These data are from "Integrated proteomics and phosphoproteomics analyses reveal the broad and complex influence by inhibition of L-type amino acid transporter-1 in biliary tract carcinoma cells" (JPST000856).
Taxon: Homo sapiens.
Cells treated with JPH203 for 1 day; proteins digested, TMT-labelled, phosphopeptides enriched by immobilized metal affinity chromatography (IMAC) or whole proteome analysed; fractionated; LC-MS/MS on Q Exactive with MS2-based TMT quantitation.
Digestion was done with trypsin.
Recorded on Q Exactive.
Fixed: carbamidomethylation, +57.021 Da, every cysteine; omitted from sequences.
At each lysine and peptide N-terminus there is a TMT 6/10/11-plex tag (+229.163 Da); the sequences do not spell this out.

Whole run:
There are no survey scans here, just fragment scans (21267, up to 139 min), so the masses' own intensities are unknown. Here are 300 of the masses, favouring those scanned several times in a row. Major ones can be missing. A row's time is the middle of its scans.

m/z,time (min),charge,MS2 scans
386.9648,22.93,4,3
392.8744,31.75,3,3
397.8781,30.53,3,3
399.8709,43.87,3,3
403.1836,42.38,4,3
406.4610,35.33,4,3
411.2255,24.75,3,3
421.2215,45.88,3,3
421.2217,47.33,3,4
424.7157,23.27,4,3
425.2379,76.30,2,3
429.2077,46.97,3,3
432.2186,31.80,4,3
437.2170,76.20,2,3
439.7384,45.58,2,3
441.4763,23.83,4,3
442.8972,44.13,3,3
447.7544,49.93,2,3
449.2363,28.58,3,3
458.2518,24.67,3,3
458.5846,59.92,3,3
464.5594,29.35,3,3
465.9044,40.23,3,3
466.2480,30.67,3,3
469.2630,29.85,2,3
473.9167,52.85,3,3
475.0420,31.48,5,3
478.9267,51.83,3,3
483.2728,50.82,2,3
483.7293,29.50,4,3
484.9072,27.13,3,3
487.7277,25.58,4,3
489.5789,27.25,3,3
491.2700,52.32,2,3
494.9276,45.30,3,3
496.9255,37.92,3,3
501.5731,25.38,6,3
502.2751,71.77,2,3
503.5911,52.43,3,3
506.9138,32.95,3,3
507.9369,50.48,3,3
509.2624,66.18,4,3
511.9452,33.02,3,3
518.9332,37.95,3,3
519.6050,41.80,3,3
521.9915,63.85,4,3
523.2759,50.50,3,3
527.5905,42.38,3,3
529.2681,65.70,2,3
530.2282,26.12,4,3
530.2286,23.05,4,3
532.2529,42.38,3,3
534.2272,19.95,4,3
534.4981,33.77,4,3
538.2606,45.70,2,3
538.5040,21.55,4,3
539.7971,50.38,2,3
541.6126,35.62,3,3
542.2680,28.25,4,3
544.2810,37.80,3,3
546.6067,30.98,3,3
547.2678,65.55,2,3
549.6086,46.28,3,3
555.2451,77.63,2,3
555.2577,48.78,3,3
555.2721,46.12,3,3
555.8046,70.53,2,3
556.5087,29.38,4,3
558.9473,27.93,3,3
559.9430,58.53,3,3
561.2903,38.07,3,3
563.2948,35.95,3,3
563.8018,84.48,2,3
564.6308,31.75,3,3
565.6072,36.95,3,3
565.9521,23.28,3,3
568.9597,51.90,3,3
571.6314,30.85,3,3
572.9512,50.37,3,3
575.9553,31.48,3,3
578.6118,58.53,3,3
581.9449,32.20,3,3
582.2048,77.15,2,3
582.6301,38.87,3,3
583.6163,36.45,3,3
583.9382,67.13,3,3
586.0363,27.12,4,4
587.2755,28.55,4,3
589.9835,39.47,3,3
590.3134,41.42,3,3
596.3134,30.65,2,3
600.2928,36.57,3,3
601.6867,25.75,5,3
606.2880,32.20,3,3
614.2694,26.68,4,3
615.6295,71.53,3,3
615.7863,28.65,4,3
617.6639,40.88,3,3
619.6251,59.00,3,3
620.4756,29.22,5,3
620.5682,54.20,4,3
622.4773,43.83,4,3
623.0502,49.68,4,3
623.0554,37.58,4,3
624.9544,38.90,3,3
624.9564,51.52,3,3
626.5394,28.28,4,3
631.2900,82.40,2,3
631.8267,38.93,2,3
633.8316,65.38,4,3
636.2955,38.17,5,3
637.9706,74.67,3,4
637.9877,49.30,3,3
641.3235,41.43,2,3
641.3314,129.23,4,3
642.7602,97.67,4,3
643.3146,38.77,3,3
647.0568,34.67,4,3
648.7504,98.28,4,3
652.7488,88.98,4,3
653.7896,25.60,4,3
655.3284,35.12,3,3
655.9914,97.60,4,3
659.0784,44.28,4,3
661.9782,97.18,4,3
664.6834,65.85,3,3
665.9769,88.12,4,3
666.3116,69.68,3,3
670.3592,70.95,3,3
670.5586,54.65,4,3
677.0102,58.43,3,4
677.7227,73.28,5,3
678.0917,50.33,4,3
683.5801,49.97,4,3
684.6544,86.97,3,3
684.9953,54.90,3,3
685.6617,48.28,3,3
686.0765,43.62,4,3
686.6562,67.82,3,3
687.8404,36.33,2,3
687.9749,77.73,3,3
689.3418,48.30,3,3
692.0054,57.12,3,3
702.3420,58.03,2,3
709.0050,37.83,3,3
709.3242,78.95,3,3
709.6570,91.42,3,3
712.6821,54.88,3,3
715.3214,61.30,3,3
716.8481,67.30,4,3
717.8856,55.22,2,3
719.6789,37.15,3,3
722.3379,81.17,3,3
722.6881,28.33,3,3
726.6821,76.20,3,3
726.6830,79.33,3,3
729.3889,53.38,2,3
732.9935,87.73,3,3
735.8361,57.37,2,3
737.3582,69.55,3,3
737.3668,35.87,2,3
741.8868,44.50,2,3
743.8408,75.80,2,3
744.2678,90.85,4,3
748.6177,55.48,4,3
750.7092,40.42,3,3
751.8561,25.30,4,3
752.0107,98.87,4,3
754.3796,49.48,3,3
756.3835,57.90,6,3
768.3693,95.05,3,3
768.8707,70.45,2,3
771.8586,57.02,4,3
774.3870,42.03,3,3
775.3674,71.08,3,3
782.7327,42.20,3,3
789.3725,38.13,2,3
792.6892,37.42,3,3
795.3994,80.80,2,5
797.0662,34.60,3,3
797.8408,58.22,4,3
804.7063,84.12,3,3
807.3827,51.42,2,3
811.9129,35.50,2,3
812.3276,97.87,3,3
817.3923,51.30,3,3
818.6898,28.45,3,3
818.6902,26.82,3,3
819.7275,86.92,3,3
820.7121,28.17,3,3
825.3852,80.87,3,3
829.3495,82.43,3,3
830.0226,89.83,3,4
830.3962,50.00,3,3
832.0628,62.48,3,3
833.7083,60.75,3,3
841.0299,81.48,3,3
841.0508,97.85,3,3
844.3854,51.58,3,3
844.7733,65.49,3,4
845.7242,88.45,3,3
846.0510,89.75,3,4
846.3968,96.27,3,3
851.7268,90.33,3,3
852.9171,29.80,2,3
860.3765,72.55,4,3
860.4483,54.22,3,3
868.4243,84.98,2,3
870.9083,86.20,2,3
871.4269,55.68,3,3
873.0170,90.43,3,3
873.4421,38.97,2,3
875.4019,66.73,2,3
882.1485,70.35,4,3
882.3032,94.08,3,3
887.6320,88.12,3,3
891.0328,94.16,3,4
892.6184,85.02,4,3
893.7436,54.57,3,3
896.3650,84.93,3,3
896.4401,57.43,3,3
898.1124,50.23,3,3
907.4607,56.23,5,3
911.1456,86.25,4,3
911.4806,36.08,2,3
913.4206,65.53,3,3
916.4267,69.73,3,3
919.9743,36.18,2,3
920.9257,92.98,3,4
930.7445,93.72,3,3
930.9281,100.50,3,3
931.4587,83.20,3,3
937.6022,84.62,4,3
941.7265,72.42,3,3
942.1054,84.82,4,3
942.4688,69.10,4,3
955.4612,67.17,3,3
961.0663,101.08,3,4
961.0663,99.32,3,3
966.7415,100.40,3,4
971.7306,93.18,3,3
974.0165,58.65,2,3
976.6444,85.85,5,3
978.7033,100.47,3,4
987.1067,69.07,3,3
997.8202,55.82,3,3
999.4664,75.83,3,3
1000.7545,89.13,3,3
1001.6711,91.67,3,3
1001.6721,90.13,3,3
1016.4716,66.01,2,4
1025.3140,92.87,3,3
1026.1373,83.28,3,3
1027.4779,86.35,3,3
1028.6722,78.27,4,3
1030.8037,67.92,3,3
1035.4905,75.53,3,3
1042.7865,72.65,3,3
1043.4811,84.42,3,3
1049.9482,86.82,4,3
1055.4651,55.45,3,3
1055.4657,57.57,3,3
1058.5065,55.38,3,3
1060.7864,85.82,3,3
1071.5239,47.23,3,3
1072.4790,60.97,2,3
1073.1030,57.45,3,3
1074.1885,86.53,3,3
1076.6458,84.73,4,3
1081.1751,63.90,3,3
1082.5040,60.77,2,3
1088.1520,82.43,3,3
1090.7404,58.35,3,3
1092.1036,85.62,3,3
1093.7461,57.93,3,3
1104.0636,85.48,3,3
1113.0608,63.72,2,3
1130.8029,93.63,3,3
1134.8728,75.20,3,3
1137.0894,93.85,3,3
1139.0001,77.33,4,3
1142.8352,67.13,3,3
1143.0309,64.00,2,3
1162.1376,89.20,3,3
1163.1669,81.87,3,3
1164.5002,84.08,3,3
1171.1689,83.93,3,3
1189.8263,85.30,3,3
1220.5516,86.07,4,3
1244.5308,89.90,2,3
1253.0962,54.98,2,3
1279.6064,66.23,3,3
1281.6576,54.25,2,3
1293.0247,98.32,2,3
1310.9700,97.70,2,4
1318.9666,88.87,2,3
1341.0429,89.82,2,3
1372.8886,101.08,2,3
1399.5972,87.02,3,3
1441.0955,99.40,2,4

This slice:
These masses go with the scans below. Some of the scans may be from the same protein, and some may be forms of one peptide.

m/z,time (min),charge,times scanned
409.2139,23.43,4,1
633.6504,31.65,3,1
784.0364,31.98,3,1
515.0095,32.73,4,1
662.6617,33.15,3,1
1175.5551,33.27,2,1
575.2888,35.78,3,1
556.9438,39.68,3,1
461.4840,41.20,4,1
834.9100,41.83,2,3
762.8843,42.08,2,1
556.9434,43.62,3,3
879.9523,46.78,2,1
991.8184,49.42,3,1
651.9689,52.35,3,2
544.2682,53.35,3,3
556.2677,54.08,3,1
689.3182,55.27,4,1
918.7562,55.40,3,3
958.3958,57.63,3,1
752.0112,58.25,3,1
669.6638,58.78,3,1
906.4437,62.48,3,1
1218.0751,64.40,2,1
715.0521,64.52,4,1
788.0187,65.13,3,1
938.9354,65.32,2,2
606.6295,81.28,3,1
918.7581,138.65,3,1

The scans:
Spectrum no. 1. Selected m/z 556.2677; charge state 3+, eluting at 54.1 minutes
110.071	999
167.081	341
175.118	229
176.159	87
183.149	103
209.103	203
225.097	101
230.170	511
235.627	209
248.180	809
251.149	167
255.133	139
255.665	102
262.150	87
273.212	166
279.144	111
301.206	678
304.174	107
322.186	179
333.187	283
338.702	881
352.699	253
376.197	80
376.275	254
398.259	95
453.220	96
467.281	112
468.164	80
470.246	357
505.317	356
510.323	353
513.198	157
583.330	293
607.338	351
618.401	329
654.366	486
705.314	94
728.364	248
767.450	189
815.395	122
Peak identities: y1 175.12, y2 262.15, y3 333.19, y4 470.25, y4(2+) 235.63, y5 583.33, y6 654.37, y7 767.45, b1 301.21, b2 398.26, y4-NH3 453.22, b3-H3PO4 467.28, b5-H3PO4 705.31, a1 273.21, internal HA 209.10, internal LH 251.15, internal ALH 322.19, H immonium 110.07, cleaved tag 230.17
Top candidate: APS(+79.97)AS(+79.97)PLALHASR
Assignment confidence: 99%
Source protein: MICAL-like protein 1 (MICALL1, Q8N3F8)

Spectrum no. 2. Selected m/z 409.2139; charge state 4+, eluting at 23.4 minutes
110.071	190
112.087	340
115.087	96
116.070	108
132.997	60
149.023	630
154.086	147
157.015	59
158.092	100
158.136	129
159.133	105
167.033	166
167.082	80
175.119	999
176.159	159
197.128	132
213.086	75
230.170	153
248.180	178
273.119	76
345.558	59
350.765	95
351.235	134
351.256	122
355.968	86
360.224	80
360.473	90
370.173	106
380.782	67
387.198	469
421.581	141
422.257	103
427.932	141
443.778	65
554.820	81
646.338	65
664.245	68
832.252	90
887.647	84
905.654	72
Peak identities: no assignments
Top candidate: none found

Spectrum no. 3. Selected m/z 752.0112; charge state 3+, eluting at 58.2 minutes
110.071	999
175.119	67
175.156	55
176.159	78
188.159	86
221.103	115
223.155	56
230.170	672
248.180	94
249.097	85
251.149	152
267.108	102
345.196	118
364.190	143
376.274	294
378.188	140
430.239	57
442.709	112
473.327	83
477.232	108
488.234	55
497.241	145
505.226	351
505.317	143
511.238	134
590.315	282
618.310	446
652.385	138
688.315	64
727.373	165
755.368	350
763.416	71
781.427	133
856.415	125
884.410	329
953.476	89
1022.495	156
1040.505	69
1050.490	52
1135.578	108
Peak identities: y1 376.27, y2 505.32, y3 652.39, y4 781.43, y6 953.48, b1 345.20, b2 505.23, b3 618.31, b4 755.37, b4(2+) 378.19, b5 884.41, b5(2+) 442.71, b6(2+) 511.24, y4-H2O 763.42, y7-H3PO4 1022.50, y8-H3PO4 1135.58, b10-H3PO4(2+) 688.32, a2 477.23, a3 590.32, a4 727.37, a5 856.42, internal IH-CO 223.16, internal HE-H2O 249.10, internal IH 251.15, internal HE 267.11, H immonium 110.07, cleaved tag 230.17
Top candidate: DCIHEHLS(+79.97)GDEFEK
Assignment confidence: 99%
Source protein: Transcription factor E2F8 (E2F8, A0AVK6)

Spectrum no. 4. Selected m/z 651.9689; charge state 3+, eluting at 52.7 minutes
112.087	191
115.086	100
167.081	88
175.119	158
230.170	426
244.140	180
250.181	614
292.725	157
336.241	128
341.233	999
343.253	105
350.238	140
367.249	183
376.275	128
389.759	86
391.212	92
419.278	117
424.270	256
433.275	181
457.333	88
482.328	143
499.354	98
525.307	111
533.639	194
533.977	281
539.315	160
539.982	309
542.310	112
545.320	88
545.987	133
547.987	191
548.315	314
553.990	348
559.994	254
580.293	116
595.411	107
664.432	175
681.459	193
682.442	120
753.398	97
Peak identities: y1 175.12, b1 343.25, b2 499.35, b2(2+) 250.18, y2-H3PO4 244.14, b2-NH3 482.33, b3-NH3 595.41, b4-H3PO4 681.46, b4-H3PO4(2+) 341.23, b5-H3PO4(2+) 389.76, R-NH3 immonium 112.09, cleaved tag 230.17
Top candidate: LRLS(+79.97)PS(+79.97)PTSQRS(+79.97)R
Assignment confidence: 20%
Competing matches: LRLS(+79.97)PSPTS(+79.97)QRS(+79.97)R (confidence 15%); LRLSPS(+79.97)PTS(+79.97)QRS(+79.97)R (confidence 10%); LRLS(+79.97)PSPT(+79.97)SQRS(+79.97)R (confidence 10%)
The fragments leave the site open.
Source protein: Prelamin-A/C (LMNA, P02545), if the peptide is right

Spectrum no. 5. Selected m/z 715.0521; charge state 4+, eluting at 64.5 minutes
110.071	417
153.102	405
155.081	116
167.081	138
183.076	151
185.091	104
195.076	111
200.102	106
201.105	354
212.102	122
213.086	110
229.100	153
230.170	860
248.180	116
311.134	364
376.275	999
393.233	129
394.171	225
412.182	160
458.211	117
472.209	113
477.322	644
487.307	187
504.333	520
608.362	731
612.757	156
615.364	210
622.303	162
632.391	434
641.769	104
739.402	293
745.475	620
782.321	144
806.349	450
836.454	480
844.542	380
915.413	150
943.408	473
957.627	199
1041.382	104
Peak identities: y1 376.28, y2 477.32, y3 608.36, y4 739.40, y5 836.45, b1 393.23, b4 622.30, b7 1041.38, b6-H3PO4 806.35, b7-H3PO4 943.41, b7-H3PO4(2+) 472.21, internal PM-CO 201.11, internal PM 229.10, H immonium 110.07, cleaved tag 230.17
Top candidate: YGGDS(+79.97)DHPS(+79.97)DGETSVQPMMTK
Assignment confidence: 35%
Competing matches: YGGDS(+79.97)DHPSDGETS(+79.97)VQPMMTK (confidence 30%); YGGDS(+79.97)DHPSDGET(+79.97)SVQPMMTK (confidence 20%)
The fragments leave the site open.
Source protein: Microprocessor complex subunit DGCR8 (DGCR8, Q8WYQ5)

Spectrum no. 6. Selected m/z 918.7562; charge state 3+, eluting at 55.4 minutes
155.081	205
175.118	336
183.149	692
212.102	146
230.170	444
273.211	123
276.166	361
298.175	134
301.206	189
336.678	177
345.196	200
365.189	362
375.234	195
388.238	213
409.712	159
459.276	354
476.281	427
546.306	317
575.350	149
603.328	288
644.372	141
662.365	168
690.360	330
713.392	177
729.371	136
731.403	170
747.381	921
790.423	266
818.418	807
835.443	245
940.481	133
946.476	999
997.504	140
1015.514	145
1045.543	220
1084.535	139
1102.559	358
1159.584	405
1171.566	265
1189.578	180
Peak identities: y1 175.12, y2 276.17, y3 375.23, y4 476.28, y5 575.35, b1 301.21, b2 388.24, b3 459.28, b4 546.31, b5 603.33, b6 690.36, b7 747.38, b8 818.42, b9 946.48, b10 1045.54, b11 1102.56, b12 1159.58, y6-H3PO4 644.37, y7-H3PO4 731.40, b7-H2O 729.37, a1 273.21, a6 662.37, a8 790.42, internal GP 155.08, internal GGP 212.10, internal PIS 298.18, cleaved tag 230.17
Top candidate: ASASGSGAQVGGPISSGS(+79.97)SASS(+79.97)VTVTR
Assignment confidence: 25%
Competing matches: ASASGSGAQVGGPISS(+79.97)GSSASS(+79.97)VTVTR (confidence 25%); ASASGSGAQVGGPISSGSS(+79.97)ASS(+79.97)VTVTR (confidence 20%); ASASGSGAQVGGPIS(+79.97)SGSSASS(+79.97)VTVTR (confidence 20%)
The fragments leave the site open.
Source protein: Prelamin-A/C (LMNA, P02545)

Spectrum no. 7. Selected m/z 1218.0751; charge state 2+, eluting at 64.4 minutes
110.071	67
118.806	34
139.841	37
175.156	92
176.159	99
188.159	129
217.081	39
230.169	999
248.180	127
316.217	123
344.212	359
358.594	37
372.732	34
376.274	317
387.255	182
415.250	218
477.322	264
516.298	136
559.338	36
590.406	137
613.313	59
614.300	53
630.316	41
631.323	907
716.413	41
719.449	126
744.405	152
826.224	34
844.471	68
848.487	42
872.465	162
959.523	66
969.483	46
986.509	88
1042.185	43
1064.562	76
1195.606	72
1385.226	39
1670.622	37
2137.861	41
Peak identities: y1 376.27, y2 477.32, y3 590.41, y4 719.45, y5 848.49, y7 1064.56, y8 1195.61, b1 344.21, b2 415.25, b3 516.30, b4 631.32, b5 744.41, b6 872.47, b7 986.51, y6-H2O 959.52, b4-H2O 613.31, b4-NH3 614.30, b7-NH3 969.48, a1 316.22, a2 387.26, a5 716.41, a6 844.47, internal TD 217.08, cleaved tag 230.17
Top candidate: NATDLQNSS(+79.97)MSEEELTK
Assignment confidence: 55%
Competing matches: NATDLQNS(+79.97)SMSEEELTK (confidence 45%)
The fragments leave the site open.
Source protein: Peroxisomal biogenesis factor 19 (PEX19, P40855)

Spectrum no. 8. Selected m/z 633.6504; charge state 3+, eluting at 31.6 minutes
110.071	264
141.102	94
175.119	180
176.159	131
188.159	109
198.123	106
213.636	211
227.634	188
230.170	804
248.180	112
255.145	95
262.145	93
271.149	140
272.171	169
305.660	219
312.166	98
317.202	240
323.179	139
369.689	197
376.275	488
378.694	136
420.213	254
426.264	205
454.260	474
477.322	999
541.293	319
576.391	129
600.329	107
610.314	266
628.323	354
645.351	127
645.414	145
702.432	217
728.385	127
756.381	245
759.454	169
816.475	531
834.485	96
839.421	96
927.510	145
Peak identities: y1 376.28, y2 477.32, y3 576.39, b1 317.20, b2 454.26, b2(2+) 227.63, b3 541.29, b3(2+) 271.15, b4 628.32, b5 756.38, b5(2+) 378.69, y4-H3PO4 645.41, y5-H3PO4 702.43, y6-H3PO4 759.45, y7-H3PO4 816.48, b3-H2O(2+) 262.15, b4-H2O 610.31, b4-H2O(2+) 305.66, b5-H2O(2+) 369.69, b6-H2O 839.42, b6-H2O(2+) 420.21, a2 426.26, a4 600.33, a5 728.39, H immonium 110.07, cleaved tag 230.17
Top candidate: SHSSQTQGGGS(+79.97)VTK
Assignment confidence: 70%
Competing matches: SHSSQT(+79.97)QGGGSVTK (confidence 30%)
The fragments leave the site open.
Source protein: Prelamin-A/C (LMNA, P02545)

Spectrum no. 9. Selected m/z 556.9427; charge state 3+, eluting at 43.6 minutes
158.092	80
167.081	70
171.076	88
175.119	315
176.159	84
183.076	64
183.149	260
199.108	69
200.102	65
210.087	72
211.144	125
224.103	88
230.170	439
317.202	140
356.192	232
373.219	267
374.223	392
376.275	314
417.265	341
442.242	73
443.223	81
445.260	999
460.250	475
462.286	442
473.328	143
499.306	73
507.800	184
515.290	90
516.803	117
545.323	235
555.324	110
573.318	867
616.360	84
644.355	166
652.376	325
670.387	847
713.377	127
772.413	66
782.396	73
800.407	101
Peak identities: y1 175.12, y3 373.22, y4 460.25, y6 670.39, b1 317.20, b2 374.22, b3 445.26, b4 573.32, b5 644.36, y1-NH3 158.09, y3-NH3 356.19, y4-H2O 442.24, y4-NH3 443.22, y5-H2O 555.32, y6-H2O 652.38, b6-H2O 713.38, b7-H2O 800.41, a3 417.27, a4 545.32, a5 616.36, internal PL-CO 183.15, internal PT 199.11, internal AQ 200.10, internal PL 211.14, cleaved tag 230.17
Top candidate: SGAQASST(+79.97)PLSPTR
Assignment confidence: 70%
Competing matches: SGAQASS(+79.97)TPLSPTR (confidence 15%); SGAQAS(+79.97)STPLSPTR (confidence 15%)
The fragments leave the site open.
Source protein: Prelamin-A/C (LMNA, P02545)

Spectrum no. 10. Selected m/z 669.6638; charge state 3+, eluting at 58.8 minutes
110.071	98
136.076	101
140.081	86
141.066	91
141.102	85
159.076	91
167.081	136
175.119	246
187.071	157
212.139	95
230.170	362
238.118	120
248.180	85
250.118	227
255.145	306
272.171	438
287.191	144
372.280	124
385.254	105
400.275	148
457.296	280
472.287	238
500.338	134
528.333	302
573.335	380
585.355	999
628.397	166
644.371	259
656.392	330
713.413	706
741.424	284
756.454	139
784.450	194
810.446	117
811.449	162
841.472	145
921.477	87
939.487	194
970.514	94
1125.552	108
Peak identities: y1 175.12, y2 272.17, y3 385.25, y4 472.29, y5 573.34, y6 644.37, y7 741.42, b1 287.19, b2 400.28, b3 457.30, b4 528.33, b5 585.36, b6 656.39, b7 713.41, b8 784.45, b9 841.47, b10 970.51, y2-NH3 255.15, y8-H3PO4 810.45, y9-H3PO4 939.49, y11-H3PO4 1125.55, a2 372.28, a4 500.34, a6 628.40, a8 756.45, internal GE-CO 159.08, internal GE 187.07, cleaved tag 230.17
Top candidate: GLGAGAGAGEES(+79.97)PATSLPR
Assignment confidence: 99%
Source protein: Membrane-associated progesterone receptor component 2 (PGRMC2, O15173)

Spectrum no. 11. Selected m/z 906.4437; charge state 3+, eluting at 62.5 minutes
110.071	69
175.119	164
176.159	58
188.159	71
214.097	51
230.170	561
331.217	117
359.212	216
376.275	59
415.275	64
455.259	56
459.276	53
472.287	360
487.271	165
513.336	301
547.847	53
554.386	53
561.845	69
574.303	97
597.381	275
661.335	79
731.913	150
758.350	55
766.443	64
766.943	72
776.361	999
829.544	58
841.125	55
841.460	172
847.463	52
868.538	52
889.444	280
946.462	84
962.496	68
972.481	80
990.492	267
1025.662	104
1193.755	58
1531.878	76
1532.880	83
Peak identities: y1 175.12, y4 472.29, y5 829.54, y5(2+) 415.28, y7 1025.66, y7(2+) 513.34, b1 359.21, b2 487.27, b3 574.30, b4 661.34, b5 776.36, b6 889.44, b7 990.49, y4-NH3 455.26, y8-H3PO4(2+) 547.85, y9-H3PO4 1193.76, y9-H3PO4(2+) 597.38, b5-H2O 758.35, b7-H2O 972.48, a1 331.22, a2 459.28, a7 962.50, internal PVK 554.39, cleaved tag 230.17
Top candidate: EQSSDLTPS(+79.97)GDVS(+79.97)PVKPLSR
Assignment confidence: 90%
Competing matches: EQSSDLT(+79.97)PSGDVS(+79.97)PVKPLSR (confidence 5%)
The fragments leave the site open.
Source protein: Microprocessor complex subunit DGCR8 (DGCR8, Q8WYQ5)

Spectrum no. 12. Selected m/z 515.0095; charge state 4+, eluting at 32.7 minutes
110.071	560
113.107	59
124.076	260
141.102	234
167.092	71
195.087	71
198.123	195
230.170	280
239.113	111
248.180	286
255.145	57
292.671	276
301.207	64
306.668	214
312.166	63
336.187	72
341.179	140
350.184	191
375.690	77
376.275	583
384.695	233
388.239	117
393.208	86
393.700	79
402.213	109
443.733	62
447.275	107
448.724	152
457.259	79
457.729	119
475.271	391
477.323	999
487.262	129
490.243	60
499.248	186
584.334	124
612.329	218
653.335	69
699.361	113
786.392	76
Peak identities: y1 376.28, y2 477.32, b1 301.21, b2 388.24, b3 475.27, b4 612.33, b4(2+) 306.67, b5 699.36, b5(2+) 350.18, b6 786.39, b6(2+) 393.70, b7(2+) 457.73, b3-H2O 457.26, b5-H2O(2+) 341.18, b6-H2O(2+) 384.70, b7-H2O(2+) 448.72, b8-H3PO4(2+) 499.25, a3 447.28, a4 584.33, H immonium 110.07, cleaved tag 230.17
Top candidate: ASSHSSQT(+79.97)QGGGSVTK
Assignment confidence: 85%
Competing matches: ASSHSS(+79.97)QTQGGGSVTK (confidence 5%)
The fragments leave the site open.
Source protein: Prelamin-A/C (LMNA, P02545)

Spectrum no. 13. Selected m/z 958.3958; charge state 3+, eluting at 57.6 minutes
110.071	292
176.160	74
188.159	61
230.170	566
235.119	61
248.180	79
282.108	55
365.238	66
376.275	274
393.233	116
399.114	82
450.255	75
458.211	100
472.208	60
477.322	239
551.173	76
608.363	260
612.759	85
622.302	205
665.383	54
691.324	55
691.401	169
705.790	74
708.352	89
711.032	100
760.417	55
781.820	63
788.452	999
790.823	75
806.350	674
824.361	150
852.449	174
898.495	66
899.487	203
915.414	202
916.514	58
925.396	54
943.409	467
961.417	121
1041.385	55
Peak identities: y1 376.28, y2 477.32, y3 608.36, y5 852.45, b1 393.23, b2 450.26, b4 622.30, b7 1041.39, y4-CH4SO 691.40, y5-CH4SO 788.45, y6-CH4SO 916.51, b5-H3PO4 691.32, b6-H3PO4 806.35, b7-H3PO4 943.41, b7-H3PO4(2+) 472.21, a1 365.24, internal HP 235.12, H immonium 110.07, cleaved tag 230.17
Top candidate: YGGDS(+79.97)DHPSDGETS(+79.97)VQPM(+15.99)MTK
Assignment confidence: 30%
Competing matches: YGGDS(+79.97)DHPS(+79.97)DGETSVQPM(+15.99)MTK (confidence 25%); YGGDS(+79.97)DHPSDGET(+79.97)SVQPM(+15.99)MTK (confidence 15%); YGGDSDHPS(+79.97)DGETS(+79.97)VQPM(+15.99)MTK (confidence 10%)
The fragments leave the site open.
Source protein: Microprocessor complex subunit DGCR8 (DGCR8, Q8WYQ5)

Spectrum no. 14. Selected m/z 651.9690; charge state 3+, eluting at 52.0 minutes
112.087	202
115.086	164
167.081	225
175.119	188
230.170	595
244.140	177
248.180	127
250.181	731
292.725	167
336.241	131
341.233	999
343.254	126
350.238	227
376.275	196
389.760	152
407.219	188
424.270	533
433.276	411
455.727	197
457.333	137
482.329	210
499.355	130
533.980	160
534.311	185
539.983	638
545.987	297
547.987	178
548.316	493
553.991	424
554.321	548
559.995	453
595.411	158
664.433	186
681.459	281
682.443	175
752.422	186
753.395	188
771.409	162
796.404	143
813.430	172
Peak identities: y1 175.12, b1 343.25, b2 499.36, b2(2+) 250.18, y2-H3PO4 244.14, y7-H3PO4 813.43, y7-H3PO4(2+) 407.22, b2-NH3 482.33, b3-NH3 595.41, b4-H3PO4 681.46, b4-H3PO4(2+) 341.23, b5-H3PO4(2+) 389.76, R-NH3 immonium 112.09, cleaved tag 230.17
Top candidate: LRLS(+79.97)PS(+79.97)PTSQRS(+79.97)R
Assignment confidence: 45%
Competing matches: LRLS(+79.97)PS(+79.97)PTS(+79.97)QRSR (confidence 15%); LRLS(+79.97)PS(+79.97)PT(+79.97)SQRSR (confidence 10%)
The fragments leave the site open.
Source protein: Prelamin-A/C (LMNA, P02545), if the peptide is right

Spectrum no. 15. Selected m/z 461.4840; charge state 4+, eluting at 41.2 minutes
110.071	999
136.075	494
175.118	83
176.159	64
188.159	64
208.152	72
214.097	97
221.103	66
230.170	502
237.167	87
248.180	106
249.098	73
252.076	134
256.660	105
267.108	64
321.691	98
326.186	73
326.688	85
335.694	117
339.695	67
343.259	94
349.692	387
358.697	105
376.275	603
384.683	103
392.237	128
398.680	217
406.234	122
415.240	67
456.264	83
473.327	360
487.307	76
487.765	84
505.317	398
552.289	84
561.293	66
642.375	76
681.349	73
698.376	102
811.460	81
Peak identities: y1 376.28, y2 505.32, y3 642.38, y3(2+) 321.69, b5(2+) 398.68, y2-H2O 487.31, b3-H3PO4(2+) 256.66, b5-H3PO4 698.38, b5-H3PO4(2+) 349.69, b6-H3PO4 811.46, b6-H3PO4(2+) 406.23, b7-H3PO4(2+) 487.77, b8-H3PO4(2+) 552.29, internal EH-H2O 249.10, internal EH 267.11, H immonium 110.07, Y immonium 136.08, cleaved tag 230.17
Top candidate: RGS(+79.97)GELYEHEK
Assignment confidence: 99%
Source protein: Phosphatidylinositol 4,5-bisphosphate 3-kinase catalytic subunit delta isoform (PIK3CD, O00329)

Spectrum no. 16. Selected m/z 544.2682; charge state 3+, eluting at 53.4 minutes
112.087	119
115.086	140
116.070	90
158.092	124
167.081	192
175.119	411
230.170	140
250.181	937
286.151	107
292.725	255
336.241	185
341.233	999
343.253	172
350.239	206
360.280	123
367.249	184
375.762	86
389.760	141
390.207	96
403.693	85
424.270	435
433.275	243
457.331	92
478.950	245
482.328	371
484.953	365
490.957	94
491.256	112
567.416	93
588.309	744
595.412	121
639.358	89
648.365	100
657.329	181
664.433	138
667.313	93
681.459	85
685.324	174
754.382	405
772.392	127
Peak identities: y1 175.12, y3 390.21, y4 491.26, y5 588.31, b1 343.25, b2(2+) 250.18, y1-NH3 158.09, y2-NH3 286.15, y6-H3PO4 657.33, y7-H3PO4 754.38, b2-NH3 482.33, b3-NH3 595.41, b4-H3PO4 681.46, b4-H3PO4(2+) 341.23, b5-H3PO4(2+) 389.76, R-NH3 immonium 112.09, cleaved tag 230.17
Top candidate: LRLS(+79.97)PS(+79.97)PTSQR
Assignment confidence: 99%
Source protein: Prelamin-A/C (LMNA, P02545)

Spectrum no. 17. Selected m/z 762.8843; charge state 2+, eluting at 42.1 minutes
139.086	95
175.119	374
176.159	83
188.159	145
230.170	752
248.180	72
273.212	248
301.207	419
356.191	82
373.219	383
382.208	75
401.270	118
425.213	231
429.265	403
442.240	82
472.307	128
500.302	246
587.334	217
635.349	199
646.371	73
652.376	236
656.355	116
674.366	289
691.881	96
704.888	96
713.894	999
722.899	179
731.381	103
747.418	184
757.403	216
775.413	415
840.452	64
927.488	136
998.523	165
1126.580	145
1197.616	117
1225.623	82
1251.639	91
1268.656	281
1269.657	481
Peak identities: y1 175.12, y3 373.22, b1 301.21, b2 429.27, b3 500.30, b4 587.33, b5 674.37, b6 775.41, y3-NH3 356.19, y4-H3PO4 442.24, y6-H3PO4 652.38, y8-H3PO4 840.45, y9-H3PO4 927.49, y10-H3PO4 998.52, y11-H3PO4 1126.58, b5-H2O 656.36, b6-H2O 757.40, a1 273.21, a2 401.27, a3 472.31, a5 646.37, a6 747.42, prec-H3PO4(2+) 713.89, cleaved tag 230.17
Top candidate: AQASSTPLS(+79.97)PTR
Assignment confidence: 99%
Source protein: Prelamin-A/C (LMNA, P02545)

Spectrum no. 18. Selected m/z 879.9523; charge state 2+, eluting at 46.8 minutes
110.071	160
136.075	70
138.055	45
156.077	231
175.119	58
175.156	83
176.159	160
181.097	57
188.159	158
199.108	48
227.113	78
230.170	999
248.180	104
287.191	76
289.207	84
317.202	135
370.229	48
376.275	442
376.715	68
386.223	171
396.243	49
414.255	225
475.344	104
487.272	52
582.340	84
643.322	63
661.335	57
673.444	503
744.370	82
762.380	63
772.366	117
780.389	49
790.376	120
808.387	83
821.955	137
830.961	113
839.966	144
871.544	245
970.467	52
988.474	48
Peak identities: y1 376.28, y2 475.34, y4 673.44, y6 871.54, b1 317.20, b2-H3PO4 386.22, b3-H3PO4 487.27, b5-H3PO4 661.34, b6-H3PO4 790.38, b8-H3PO4 988.47, a1 289.21, prec-H3PO4(2+) 830.96, cleaved tag 230.17
Top candidate: SS(+79.97)TSSEPTPTVK
Assignment confidence: 55%
Competing matches: SST(+79.97)SSEPTPTVK (confidence 15%); SSTS(+79.97)SEPTPTVK (confidence 10%); SSTSS(+79.97)EPTPTVK (confidence 10%)
The fragments leave the site open.
Source protein: Cytospin-A (SPECC1L, Q69YQ0)

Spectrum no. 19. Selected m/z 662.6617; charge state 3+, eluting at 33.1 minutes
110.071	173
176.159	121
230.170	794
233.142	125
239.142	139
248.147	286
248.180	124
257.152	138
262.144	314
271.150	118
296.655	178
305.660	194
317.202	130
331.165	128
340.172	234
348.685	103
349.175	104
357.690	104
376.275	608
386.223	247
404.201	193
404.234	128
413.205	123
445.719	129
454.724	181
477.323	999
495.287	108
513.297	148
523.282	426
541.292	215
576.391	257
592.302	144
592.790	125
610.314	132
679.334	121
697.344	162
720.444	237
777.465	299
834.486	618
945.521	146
Relative to scan 12, this peptide measures about 71.05 Da lighter. Shared peaks include scan 12's y1 and y2. Moved by the same mass, divided by the ion's charge: scan 12's b2 to 317.20 (b1 here), b3 to 404.23 (b2 here), b4 to 541.29 (b3 here), b4(2+) to 271.15 (b3(2+) here).
Peak identities: y1 376.28, y2 477.32, y3 576.39, y5 720.44, y6 777.47, y7 834.49, b1 317.20, b2 404.23, b3 541.29, b3(2+) 271.15, y8-NH3 945.52, b2-H2O 386.22, b3-H2O 523.28, b3-H2O(2+) 262.14, b4-H3PO4 610.31, b4-H3PO4(2+) 305.66, b5-H3PO4 697.34, b5-H3PO4(2+) 349.18, b6-H3PO4(2+) 413.21, a3 513.30, H immonium 110.07, cleaved tag 230.17
Top candidate: SSHS(+79.97)SQTQGGGSVTK
Assignment confidence: 90%
Competing matches: SSHSS(+79.97)QTQGGGSVTK (confidence 10%)
The fragments leave the site open.
Source protein: Prelamin-A/C (LMNA, P02545)

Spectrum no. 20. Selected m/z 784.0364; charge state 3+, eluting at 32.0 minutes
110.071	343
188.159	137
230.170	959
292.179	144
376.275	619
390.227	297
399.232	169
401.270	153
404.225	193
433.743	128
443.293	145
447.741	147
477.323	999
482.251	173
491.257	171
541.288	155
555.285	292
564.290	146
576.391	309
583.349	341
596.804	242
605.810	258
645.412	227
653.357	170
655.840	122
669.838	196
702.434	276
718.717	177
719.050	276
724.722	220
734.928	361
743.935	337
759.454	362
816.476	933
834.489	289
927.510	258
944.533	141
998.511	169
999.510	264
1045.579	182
Relative to scan 19, this peptide measures about 364.12 Da heavier. Recurring here: scan 19's y1, y2 and y3.
Peak identities: y1 376.28, y2 477.32, y3 576.39, b2 443.29, y4-H3PO4 645.41, y5-H3PO4 702.43, y6-H3PO4 759.45, y7-H3PO4 816.48, y8-H3PO4 944.53, y9-H3PO4 1045.58, b4-H3PO4 583.35, b4-H3PO4(2+) 292.18, b6-H3PO4(2+) 404.23, b7-H3PO4(2+) 447.74, b8-H3PO4(2+) 491.26, b9-H3PO4(2+) 555.29, b10-H3PO4(2+) 605.81, b11-H3PO4(2+) 669.84, H immonium 110.07, cleaved tag 230.17
Top candidate: GRAS(+79.97)SHSSQTQGGGS(+79.97)VTK
Assignment confidence: 90%
Competing matches: GRASS(+79.97)HSSQTQGGGS(+79.97)VTK (confidence 5%)
The fragments leave the site open.
Source protein: Prelamin-A/C (LMNA, P02545)

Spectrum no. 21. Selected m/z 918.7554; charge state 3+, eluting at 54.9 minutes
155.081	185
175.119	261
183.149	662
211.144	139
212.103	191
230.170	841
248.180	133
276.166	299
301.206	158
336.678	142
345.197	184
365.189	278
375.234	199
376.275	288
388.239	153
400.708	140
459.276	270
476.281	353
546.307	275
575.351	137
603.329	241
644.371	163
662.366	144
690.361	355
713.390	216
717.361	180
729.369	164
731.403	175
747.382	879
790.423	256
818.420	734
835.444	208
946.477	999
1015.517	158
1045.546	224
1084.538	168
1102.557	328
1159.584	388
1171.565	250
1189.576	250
Peak identities: y1 175.12, y2 276.17, y3 375.23, y4 476.28, y5 575.35, b1 301.21, b2 388.24, b3 459.28, b4 546.31, b5 603.33, b6 690.36, b7 747.38, b8 818.42, b9 946.48, b10 1045.55, b11 1102.56, b12 1159.58, y6-H3PO4 644.37, y7-H3PO4 731.40, b7-H2O 729.37, a6 662.37, a8 790.42, internal GP 155.08, internal PI-CO 183.15, internal PI 211.14, internal GGP 212.10, cleaved tag 230.17
Top candidate: ASASGSGAQVGGPISS(+79.97)GSSASS(+79.97)VTVTR
Assignment confidence: 25%
Competing matches: ASASGSGAQVGGPISSGS(+79.97)SASS(+79.97)VTVTR (confidence 25%); ASASGSGAQVGGPIS(+79.97)SGSSASS(+79.97)VTVTR (confidence 20%); ASASGSGAQVGGPISSGSS(+79.97)ASS(+79.97)VTVTR (confidence 20%)
The fragments leave the site open.
Source protein: Prelamin-A/C (LMNA, P02545)

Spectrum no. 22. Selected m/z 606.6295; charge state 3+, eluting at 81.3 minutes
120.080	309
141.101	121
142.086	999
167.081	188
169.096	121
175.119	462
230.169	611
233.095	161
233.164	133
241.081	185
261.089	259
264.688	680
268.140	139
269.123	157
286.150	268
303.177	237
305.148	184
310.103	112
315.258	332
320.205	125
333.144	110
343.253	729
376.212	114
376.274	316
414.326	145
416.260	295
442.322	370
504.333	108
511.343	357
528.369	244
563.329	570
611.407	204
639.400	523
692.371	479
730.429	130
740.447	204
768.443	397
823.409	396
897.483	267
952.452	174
Peak identities: y1 175.12, y2 303.18, y3 416.26, y4 563.33, y5 692.37, y6 823.41, y7 952.45, b1 343.25, b2 442.32, y2-NH3 286.15, b3-H3PO4 511.34, b4-H3PO4 639.40, b5-H3PO4 768.44, b6-H3PO4 897.48, a1 315.26, a2 414.33, internal EM-CO 233.10, internal EM 261.09, F immonium 120.08, cleaved tag 230.17
Top candidate: LVS(+79.97)QEEMEFIQR
Assignment confidence: 99%
Source protein: Alpha-ketoglutarate dehydrogenase component 4 (KGD4, P82909)

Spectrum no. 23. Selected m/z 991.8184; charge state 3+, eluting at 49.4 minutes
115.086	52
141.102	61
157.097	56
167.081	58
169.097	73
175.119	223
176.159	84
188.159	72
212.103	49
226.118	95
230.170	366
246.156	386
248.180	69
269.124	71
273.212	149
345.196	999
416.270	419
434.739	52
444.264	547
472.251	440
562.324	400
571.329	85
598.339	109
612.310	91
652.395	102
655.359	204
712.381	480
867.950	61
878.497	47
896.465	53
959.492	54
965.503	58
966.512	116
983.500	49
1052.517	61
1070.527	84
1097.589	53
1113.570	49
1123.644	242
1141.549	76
Peak identities: y1 175.12, y2 246.16, y4 472.25, b1 345.20, b2 444.26, b4 598.34, b5 655.36, b6 712.38, b8 896.47, b9 983.50, b10 1070.53, y6-H3PO4 612.31, y9-H3PO4 1123.64, y9-H3PO4(2+) 562.32, y16-H3PO4(2+) 867.95, b10-H2O 1052.52, a2 416.27, internal AP-CO 141.10, internal AP 169.10, internal PGG 212.10, internal PAG 226.12, internal PGGG 269.12, cleaved tag 230.17
Top candidate: DVPGGGPSSSAPAGAEADGPKAS(+79.97)PEAR
Assignment confidence: 99%
Source protein: MICAL-like protein 1 (MICALL1, Q8N3F8)

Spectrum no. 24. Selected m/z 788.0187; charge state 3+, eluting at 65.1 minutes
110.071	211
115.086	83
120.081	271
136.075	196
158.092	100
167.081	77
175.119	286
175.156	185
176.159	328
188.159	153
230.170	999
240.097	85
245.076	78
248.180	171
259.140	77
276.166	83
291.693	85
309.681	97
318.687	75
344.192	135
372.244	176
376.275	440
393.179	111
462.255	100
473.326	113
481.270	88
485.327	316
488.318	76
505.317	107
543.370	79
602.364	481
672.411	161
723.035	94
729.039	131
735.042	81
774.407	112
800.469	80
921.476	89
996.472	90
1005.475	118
Peak identities: y1 175.12, y2 276.17, y4 488.32, y5 602.36, y7 774.41, y8 921.48, y1-NH3 158.09, y2-NH3 259.14, b2-H3PO4 462.26, b3-H3PO4(2+) 309.68, b4-H3PO4(2+) 393.18, F immonium 120.08, Y immonium 136.08, cleaved tag 230.17
Top candidate: S(+79.97)YRS(+79.97)VGGSGGGSFGDNLVTR
Assignment confidence: 50%
Competing matches: S(+79.97)YRSVGGSGGGS(+79.97)FGDNLVTR (confidence 15%); SYRSVGGS(+79.97)GGGS(+79.97)FGDNLVTR (confidence 10%); SYRS(+79.97)VGGSGGGS(+79.97)FGDNLVTR (confidence 5%)
The fragments leave the site open.
Source protein: Prelamin-A/C (LMNA, P02545), if the peptide is right

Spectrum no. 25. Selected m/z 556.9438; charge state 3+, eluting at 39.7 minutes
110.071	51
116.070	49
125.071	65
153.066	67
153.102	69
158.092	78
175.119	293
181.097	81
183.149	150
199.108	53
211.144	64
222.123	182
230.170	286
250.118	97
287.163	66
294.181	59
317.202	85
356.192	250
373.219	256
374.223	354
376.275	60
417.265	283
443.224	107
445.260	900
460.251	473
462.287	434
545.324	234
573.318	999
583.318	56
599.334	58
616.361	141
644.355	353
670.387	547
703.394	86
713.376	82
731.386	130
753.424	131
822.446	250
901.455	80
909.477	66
Compared with scan 17, this peptide measures about 144.06 Da heavier. Shared peaks include scan 17's y1 and y3. Shifted by that mass: scan 17's b1 to 445.26 (b3 here), b2 to 573.32 (b4 here), b3 to 644.36 (b5 here), b4 to 731.39 (b6 here).
Peak identities: y1 175.12, y3 373.22, y4 460.25, y6 670.39, b1 317.20, b2 374.22, b3 445.26, b4 573.32, b5 644.36, b6 731.39, y1-NH3 158.09, y3-NH3 356.19, y4-NH3 443.22, y7-H3PO4 753.42, b6-H2O 713.38, b8-H3PO4 901.46, a3 417.27, a4 545.32, a5 616.36, a6 703.39, internal PT-H2O 181.10, internal PL-CO 183.15, internal PT 199.11, internal PL 211.14, cleaved tag 230.17
Top candidate: SGAQASST(+79.97)PLSPTR
Assignment confidence: 95%
Source protein: Prelamin-A/C (LMNA, P02545)

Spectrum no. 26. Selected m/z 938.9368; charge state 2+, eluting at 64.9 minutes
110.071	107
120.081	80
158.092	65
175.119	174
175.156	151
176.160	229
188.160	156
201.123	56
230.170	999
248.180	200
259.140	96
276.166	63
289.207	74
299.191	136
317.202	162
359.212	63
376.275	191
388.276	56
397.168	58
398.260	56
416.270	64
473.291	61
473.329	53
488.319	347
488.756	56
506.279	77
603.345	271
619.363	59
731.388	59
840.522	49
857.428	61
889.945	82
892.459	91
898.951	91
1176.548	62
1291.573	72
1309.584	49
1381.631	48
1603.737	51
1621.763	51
Peak identities: y1 175.12, y2 276.17, y4 488.32, b1 317.20, b2 416.27, b3 473.29, b7 731.39, y1-NH3 158.09, y2-NH3 259.14, b2-H2O 398.26, b9-H3PO4 857.43, b12-H3PO4 1176.55, a1 289.21, a2 388.28, F immonium 120.08, cleaved tag 230.17
Top candidate: SVGGSGGGS(+79.97)FGDNLVTR at M+1
Assignment confidence: 80%
Source protein: Prelamin-A/C (LMNA, P02545), if the peptide is right

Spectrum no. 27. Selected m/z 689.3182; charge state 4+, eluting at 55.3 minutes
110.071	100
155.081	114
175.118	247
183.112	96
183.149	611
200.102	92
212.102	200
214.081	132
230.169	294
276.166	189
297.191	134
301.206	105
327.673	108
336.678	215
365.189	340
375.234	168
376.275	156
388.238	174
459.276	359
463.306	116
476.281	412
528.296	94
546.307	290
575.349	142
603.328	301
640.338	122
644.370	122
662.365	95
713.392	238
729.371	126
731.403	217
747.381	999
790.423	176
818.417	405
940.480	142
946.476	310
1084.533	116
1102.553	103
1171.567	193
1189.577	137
Peak identities: y1 175.12, y2 276.17, y3 375.23, y4 476.28, y5 575.35, b1 301.21, b2 388.24, b3 459.28, b4 546.31, b5 603.33, b7 747.38, b8 818.42, b9 946.48, y6-H3PO4 644.37, y7-H3PO4 731.40, b4-H2O 528.30, b7-H2O 729.37, a8 790.42, internal GP 155.08, internal AQ 200.10, internal GGP 212.10, cleaved tag 230.17
Top candidate: ASASGSGAQVGGPISS(+79.97)GSSASS(+79.97)VTVTR
Assignment confidence: 25%
Competing matches: ASASGSGAQVGGPISSGS(+79.97)SASS(+79.97)VTVTR (confidence 25%); ASASGSGAQVGGPISSGSS(+79.97)ASS(+79.97)VTVTR (confidence 25%); ASASGSGAQVGGPIS(+79.97)SGSSASS(+79.97)VTVTR (confidence 20%)
The fragments leave the site open.
Source protein: Prelamin-A/C (LMNA, P02545)

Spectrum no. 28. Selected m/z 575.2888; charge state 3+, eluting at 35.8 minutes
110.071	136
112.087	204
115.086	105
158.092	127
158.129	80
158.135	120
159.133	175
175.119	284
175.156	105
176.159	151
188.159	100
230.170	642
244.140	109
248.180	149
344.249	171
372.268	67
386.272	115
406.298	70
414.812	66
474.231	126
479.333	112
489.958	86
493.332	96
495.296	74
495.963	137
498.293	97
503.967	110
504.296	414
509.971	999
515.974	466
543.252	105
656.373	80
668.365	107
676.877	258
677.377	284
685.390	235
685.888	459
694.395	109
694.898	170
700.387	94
Peak identities: y1 175.12, b1 386.27, b2(2+) 372.27, b4(2+) 493.33, y1-NH3 158.09, y2-H3PO4 244.14, y4-H3PO4 474.23, R-NH3 immonium 112.09, cleaved tag 230.17
Top candidate: RKLES(+79.97)TES(+79.97)R
Assignment confidence: 80%
Competing matches: RKLES(+79.97)T(+79.97)ESR (confidence 5%)
The fragments leave the site open.
Source protein: Prelamin-A/C (LMNA, P02545)

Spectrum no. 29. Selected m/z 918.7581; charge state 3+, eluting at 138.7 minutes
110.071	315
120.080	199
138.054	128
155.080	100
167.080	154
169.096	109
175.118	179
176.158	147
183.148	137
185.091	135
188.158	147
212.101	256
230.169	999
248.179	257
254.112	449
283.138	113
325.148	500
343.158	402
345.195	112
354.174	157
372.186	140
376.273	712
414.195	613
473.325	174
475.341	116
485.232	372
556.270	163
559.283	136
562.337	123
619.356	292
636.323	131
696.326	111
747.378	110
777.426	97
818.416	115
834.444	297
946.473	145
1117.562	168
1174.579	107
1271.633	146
Peak identities: no assignments
Top candidate: no reliable match

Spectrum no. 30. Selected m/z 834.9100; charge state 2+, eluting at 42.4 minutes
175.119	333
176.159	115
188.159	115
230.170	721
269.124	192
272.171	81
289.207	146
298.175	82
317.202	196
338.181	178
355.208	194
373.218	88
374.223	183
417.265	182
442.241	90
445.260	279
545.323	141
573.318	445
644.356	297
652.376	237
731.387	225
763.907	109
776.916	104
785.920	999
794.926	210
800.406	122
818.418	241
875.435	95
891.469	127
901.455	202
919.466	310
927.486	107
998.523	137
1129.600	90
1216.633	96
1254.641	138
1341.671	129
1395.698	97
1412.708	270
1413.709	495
Same neutral mass as scan 25, in a different charge state, but 3 min later. A modification may sit on another residue here, which would move the fragments between the two sites. Recurring here: scan 25's b1, b2, b3, b4, b5, b6 and y1.
Peak identities: y1 175.12, b1 317.20, b2 374.22, b3 445.26, b4 573.32, b5 644.36, b6 731.39, b7 818.42, b8 919.47, b10 1129.60, b11 1216.63, y3-H3PO4 355.21, y4-H3PO4 442.24, y6-H3PO4 652.38, y9-H3PO4 927.49, y13-H3PO4 1254.64, b7-H2O 800.41, b8-H2O 901.46, a1 289.21, a3 417.27, a4 545.32, a8 891.47, prec-H3PO4(2+) 785.92, internal PLS 298.18, cleaved tag 230.17
Top candidate: SGAQASSTPLSPT(+79.97)R
Assignment confidence: 50%
Competing matches: SGAQASSTPLS(+79.97)PTR (confidence 45%)
The fragments leave the site open.
Source protein: Prelamin-A/C (LMNA, P02545)

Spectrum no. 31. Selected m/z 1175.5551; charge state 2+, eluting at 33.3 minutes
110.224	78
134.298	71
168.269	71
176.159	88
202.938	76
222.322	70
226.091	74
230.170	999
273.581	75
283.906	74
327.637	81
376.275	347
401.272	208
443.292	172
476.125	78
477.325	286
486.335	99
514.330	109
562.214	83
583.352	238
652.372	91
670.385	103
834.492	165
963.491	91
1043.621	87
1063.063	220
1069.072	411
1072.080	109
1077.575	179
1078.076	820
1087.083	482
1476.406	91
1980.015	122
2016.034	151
Peak identities: y1 376.28, y2 477.33, y7 834.49, b2 443.29, b3 514.33, b4-H3PO4 583.35, b5-H3PO4 670.39, a3 486.34, cleaved tag 230.17
Top candidate: GRAS(+79.97)SHS(+79.97)SQTQGGGSVTK
Assignment confidence: 20%
Competing matches: GRAS(+79.97)SHSS(+79.97)QTQGGGSVTK (confidence 20%); GRAS(+79.97)SHSSQT(+79.97)QGGGSVTK (confidence 15%); GRASS(+79.97)HSS(+79.97)QTQGGGSVTK (confidence 10%)
The fragments leave the site open.
Source protein: Prelamin-A/C (LMNA, P02545), if the peptide is right

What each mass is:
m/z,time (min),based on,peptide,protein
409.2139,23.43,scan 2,no label,-
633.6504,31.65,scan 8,SHSSQTQGGGS(+79.97)VTK (site uncertain),LMNA
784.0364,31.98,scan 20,GRAS(+79.97)SHSSQTQGGGS(+79.97)VTK (site uncertain),LMNA
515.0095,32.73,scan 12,ASSHSSQT(+79.97)QGGGSVTK (site uncertain),LMNA
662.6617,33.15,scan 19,SSHS(+79.97)SQTQGGGSVTK (site uncertain),LMNA
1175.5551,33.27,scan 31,GRAS(+79.97)SHS(+79.97)SQTQGGGSVTK (only a guess),"LMNA, if the peptide is right"
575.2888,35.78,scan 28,RKLES(+79.97)TES(+79.97)R (site uncertain),LMNA
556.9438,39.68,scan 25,SGAQASST(+79.97)PLSPTR,LMNA
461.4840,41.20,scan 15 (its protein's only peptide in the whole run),RGS(+79.97)GELYEHEK,PIK3CD (rests on one peptide)
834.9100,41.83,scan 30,SGAQASSTPLSPT(+79.97)R (site uncertain),LMNA
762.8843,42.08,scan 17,AQASSTPLS(+79.97)PTR,LMNA
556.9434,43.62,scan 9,SGAQASST(+79.97)PLSPTR (site uncertain),LMNA
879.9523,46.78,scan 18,SS(+79.97)TSSEPTPTVK (site uncertain),SPECC1L
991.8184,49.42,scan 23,DVPGGGPSSSAPAGAEADGPKAS(+79.97)PEAR,MICALL1
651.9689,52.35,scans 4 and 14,LRLS(+79.97)PS(+79.97)PTSQRS(+79.97)R (only a guess),"LMNA, if the peptide is right"
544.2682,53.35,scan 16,LRLS(+79.97)PS(+79.97)PTSQR,LMNA
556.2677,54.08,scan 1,APS(+79.97)AS(+79.97)PLALHASR,MICALL1
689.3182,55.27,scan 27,ASASGSGAQVGGPISS(+79.97)GSSASS(+79.97)VTVTR (site uncertain),LMNA
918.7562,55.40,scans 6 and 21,ASASGSGAQVGGPISS(+79.97)GSSASS(+79.97)VTVTR (site uncertain),LMNA
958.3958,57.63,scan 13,YGGDS(+79.97)DHPSDGETS(+79.97)VQPM(+15.99)MTK (site uncertain),DGCR8
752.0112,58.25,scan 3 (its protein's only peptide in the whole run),DCIHEHLS(+79.97)GDEFEK,E2F8 (rests on one peptide)
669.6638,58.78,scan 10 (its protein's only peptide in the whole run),GLGAGAGAGEES(+79.97)PATSLPR,PGRMC2 (rests on one peptide)
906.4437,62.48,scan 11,EQSSDLTPS(+79.97)GDVS(+79.97)PVKPLSR (site uncertain),DGCR8
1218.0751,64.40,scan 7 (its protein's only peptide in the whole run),NATDLQNSS(+79.97)MSEEELTK (site uncertain),PEX19 (rests on one peptide)
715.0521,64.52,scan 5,YGGDS(+79.97)DHPS(+79.97)DGETSVQPMMTK (site uncertain),DGCR8
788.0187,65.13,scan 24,S(+79.97)YRS(+79.97)VGGSGGGSFGDNLVTR (only a guess),"LMNA, if the peptide is right"
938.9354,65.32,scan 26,SVGGSGGGS(+79.97)FGDNLVTR at M+1 (uncertain),"LMNA, if the peptide is right"
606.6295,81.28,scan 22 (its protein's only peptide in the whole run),LVS(+79.97)QEEMEFIQR,KGD4 (rests on one peptide)
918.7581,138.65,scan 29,no label,-

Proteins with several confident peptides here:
- Scans 1 and 23: 2 peptides of MICAL-like protein 1 (MICALL1, Q8N3F8). These scans cover residues 251-277 and 482-494 of its 863 residues.
- Scans 5, 11 and 13: 2 peptides of Microprocessor complex subunit DGCR8 (DGCR8, Q8WYQ5). These scans cover residues 267-287 and 365-384 of its 773 residues.
- Scans 6, 8, 9, 12, 16, 17, 19, 20, 21, 25, 27, 28 and 30: 9 peptides of Prelamin-A/C (LMNA, P02545). These scans cover residues 12-25, 387-397, 400-417, 419-427 and 598-624 of its 664 residues. Scans 4, 14, 24, 26 and 31 may belong here too.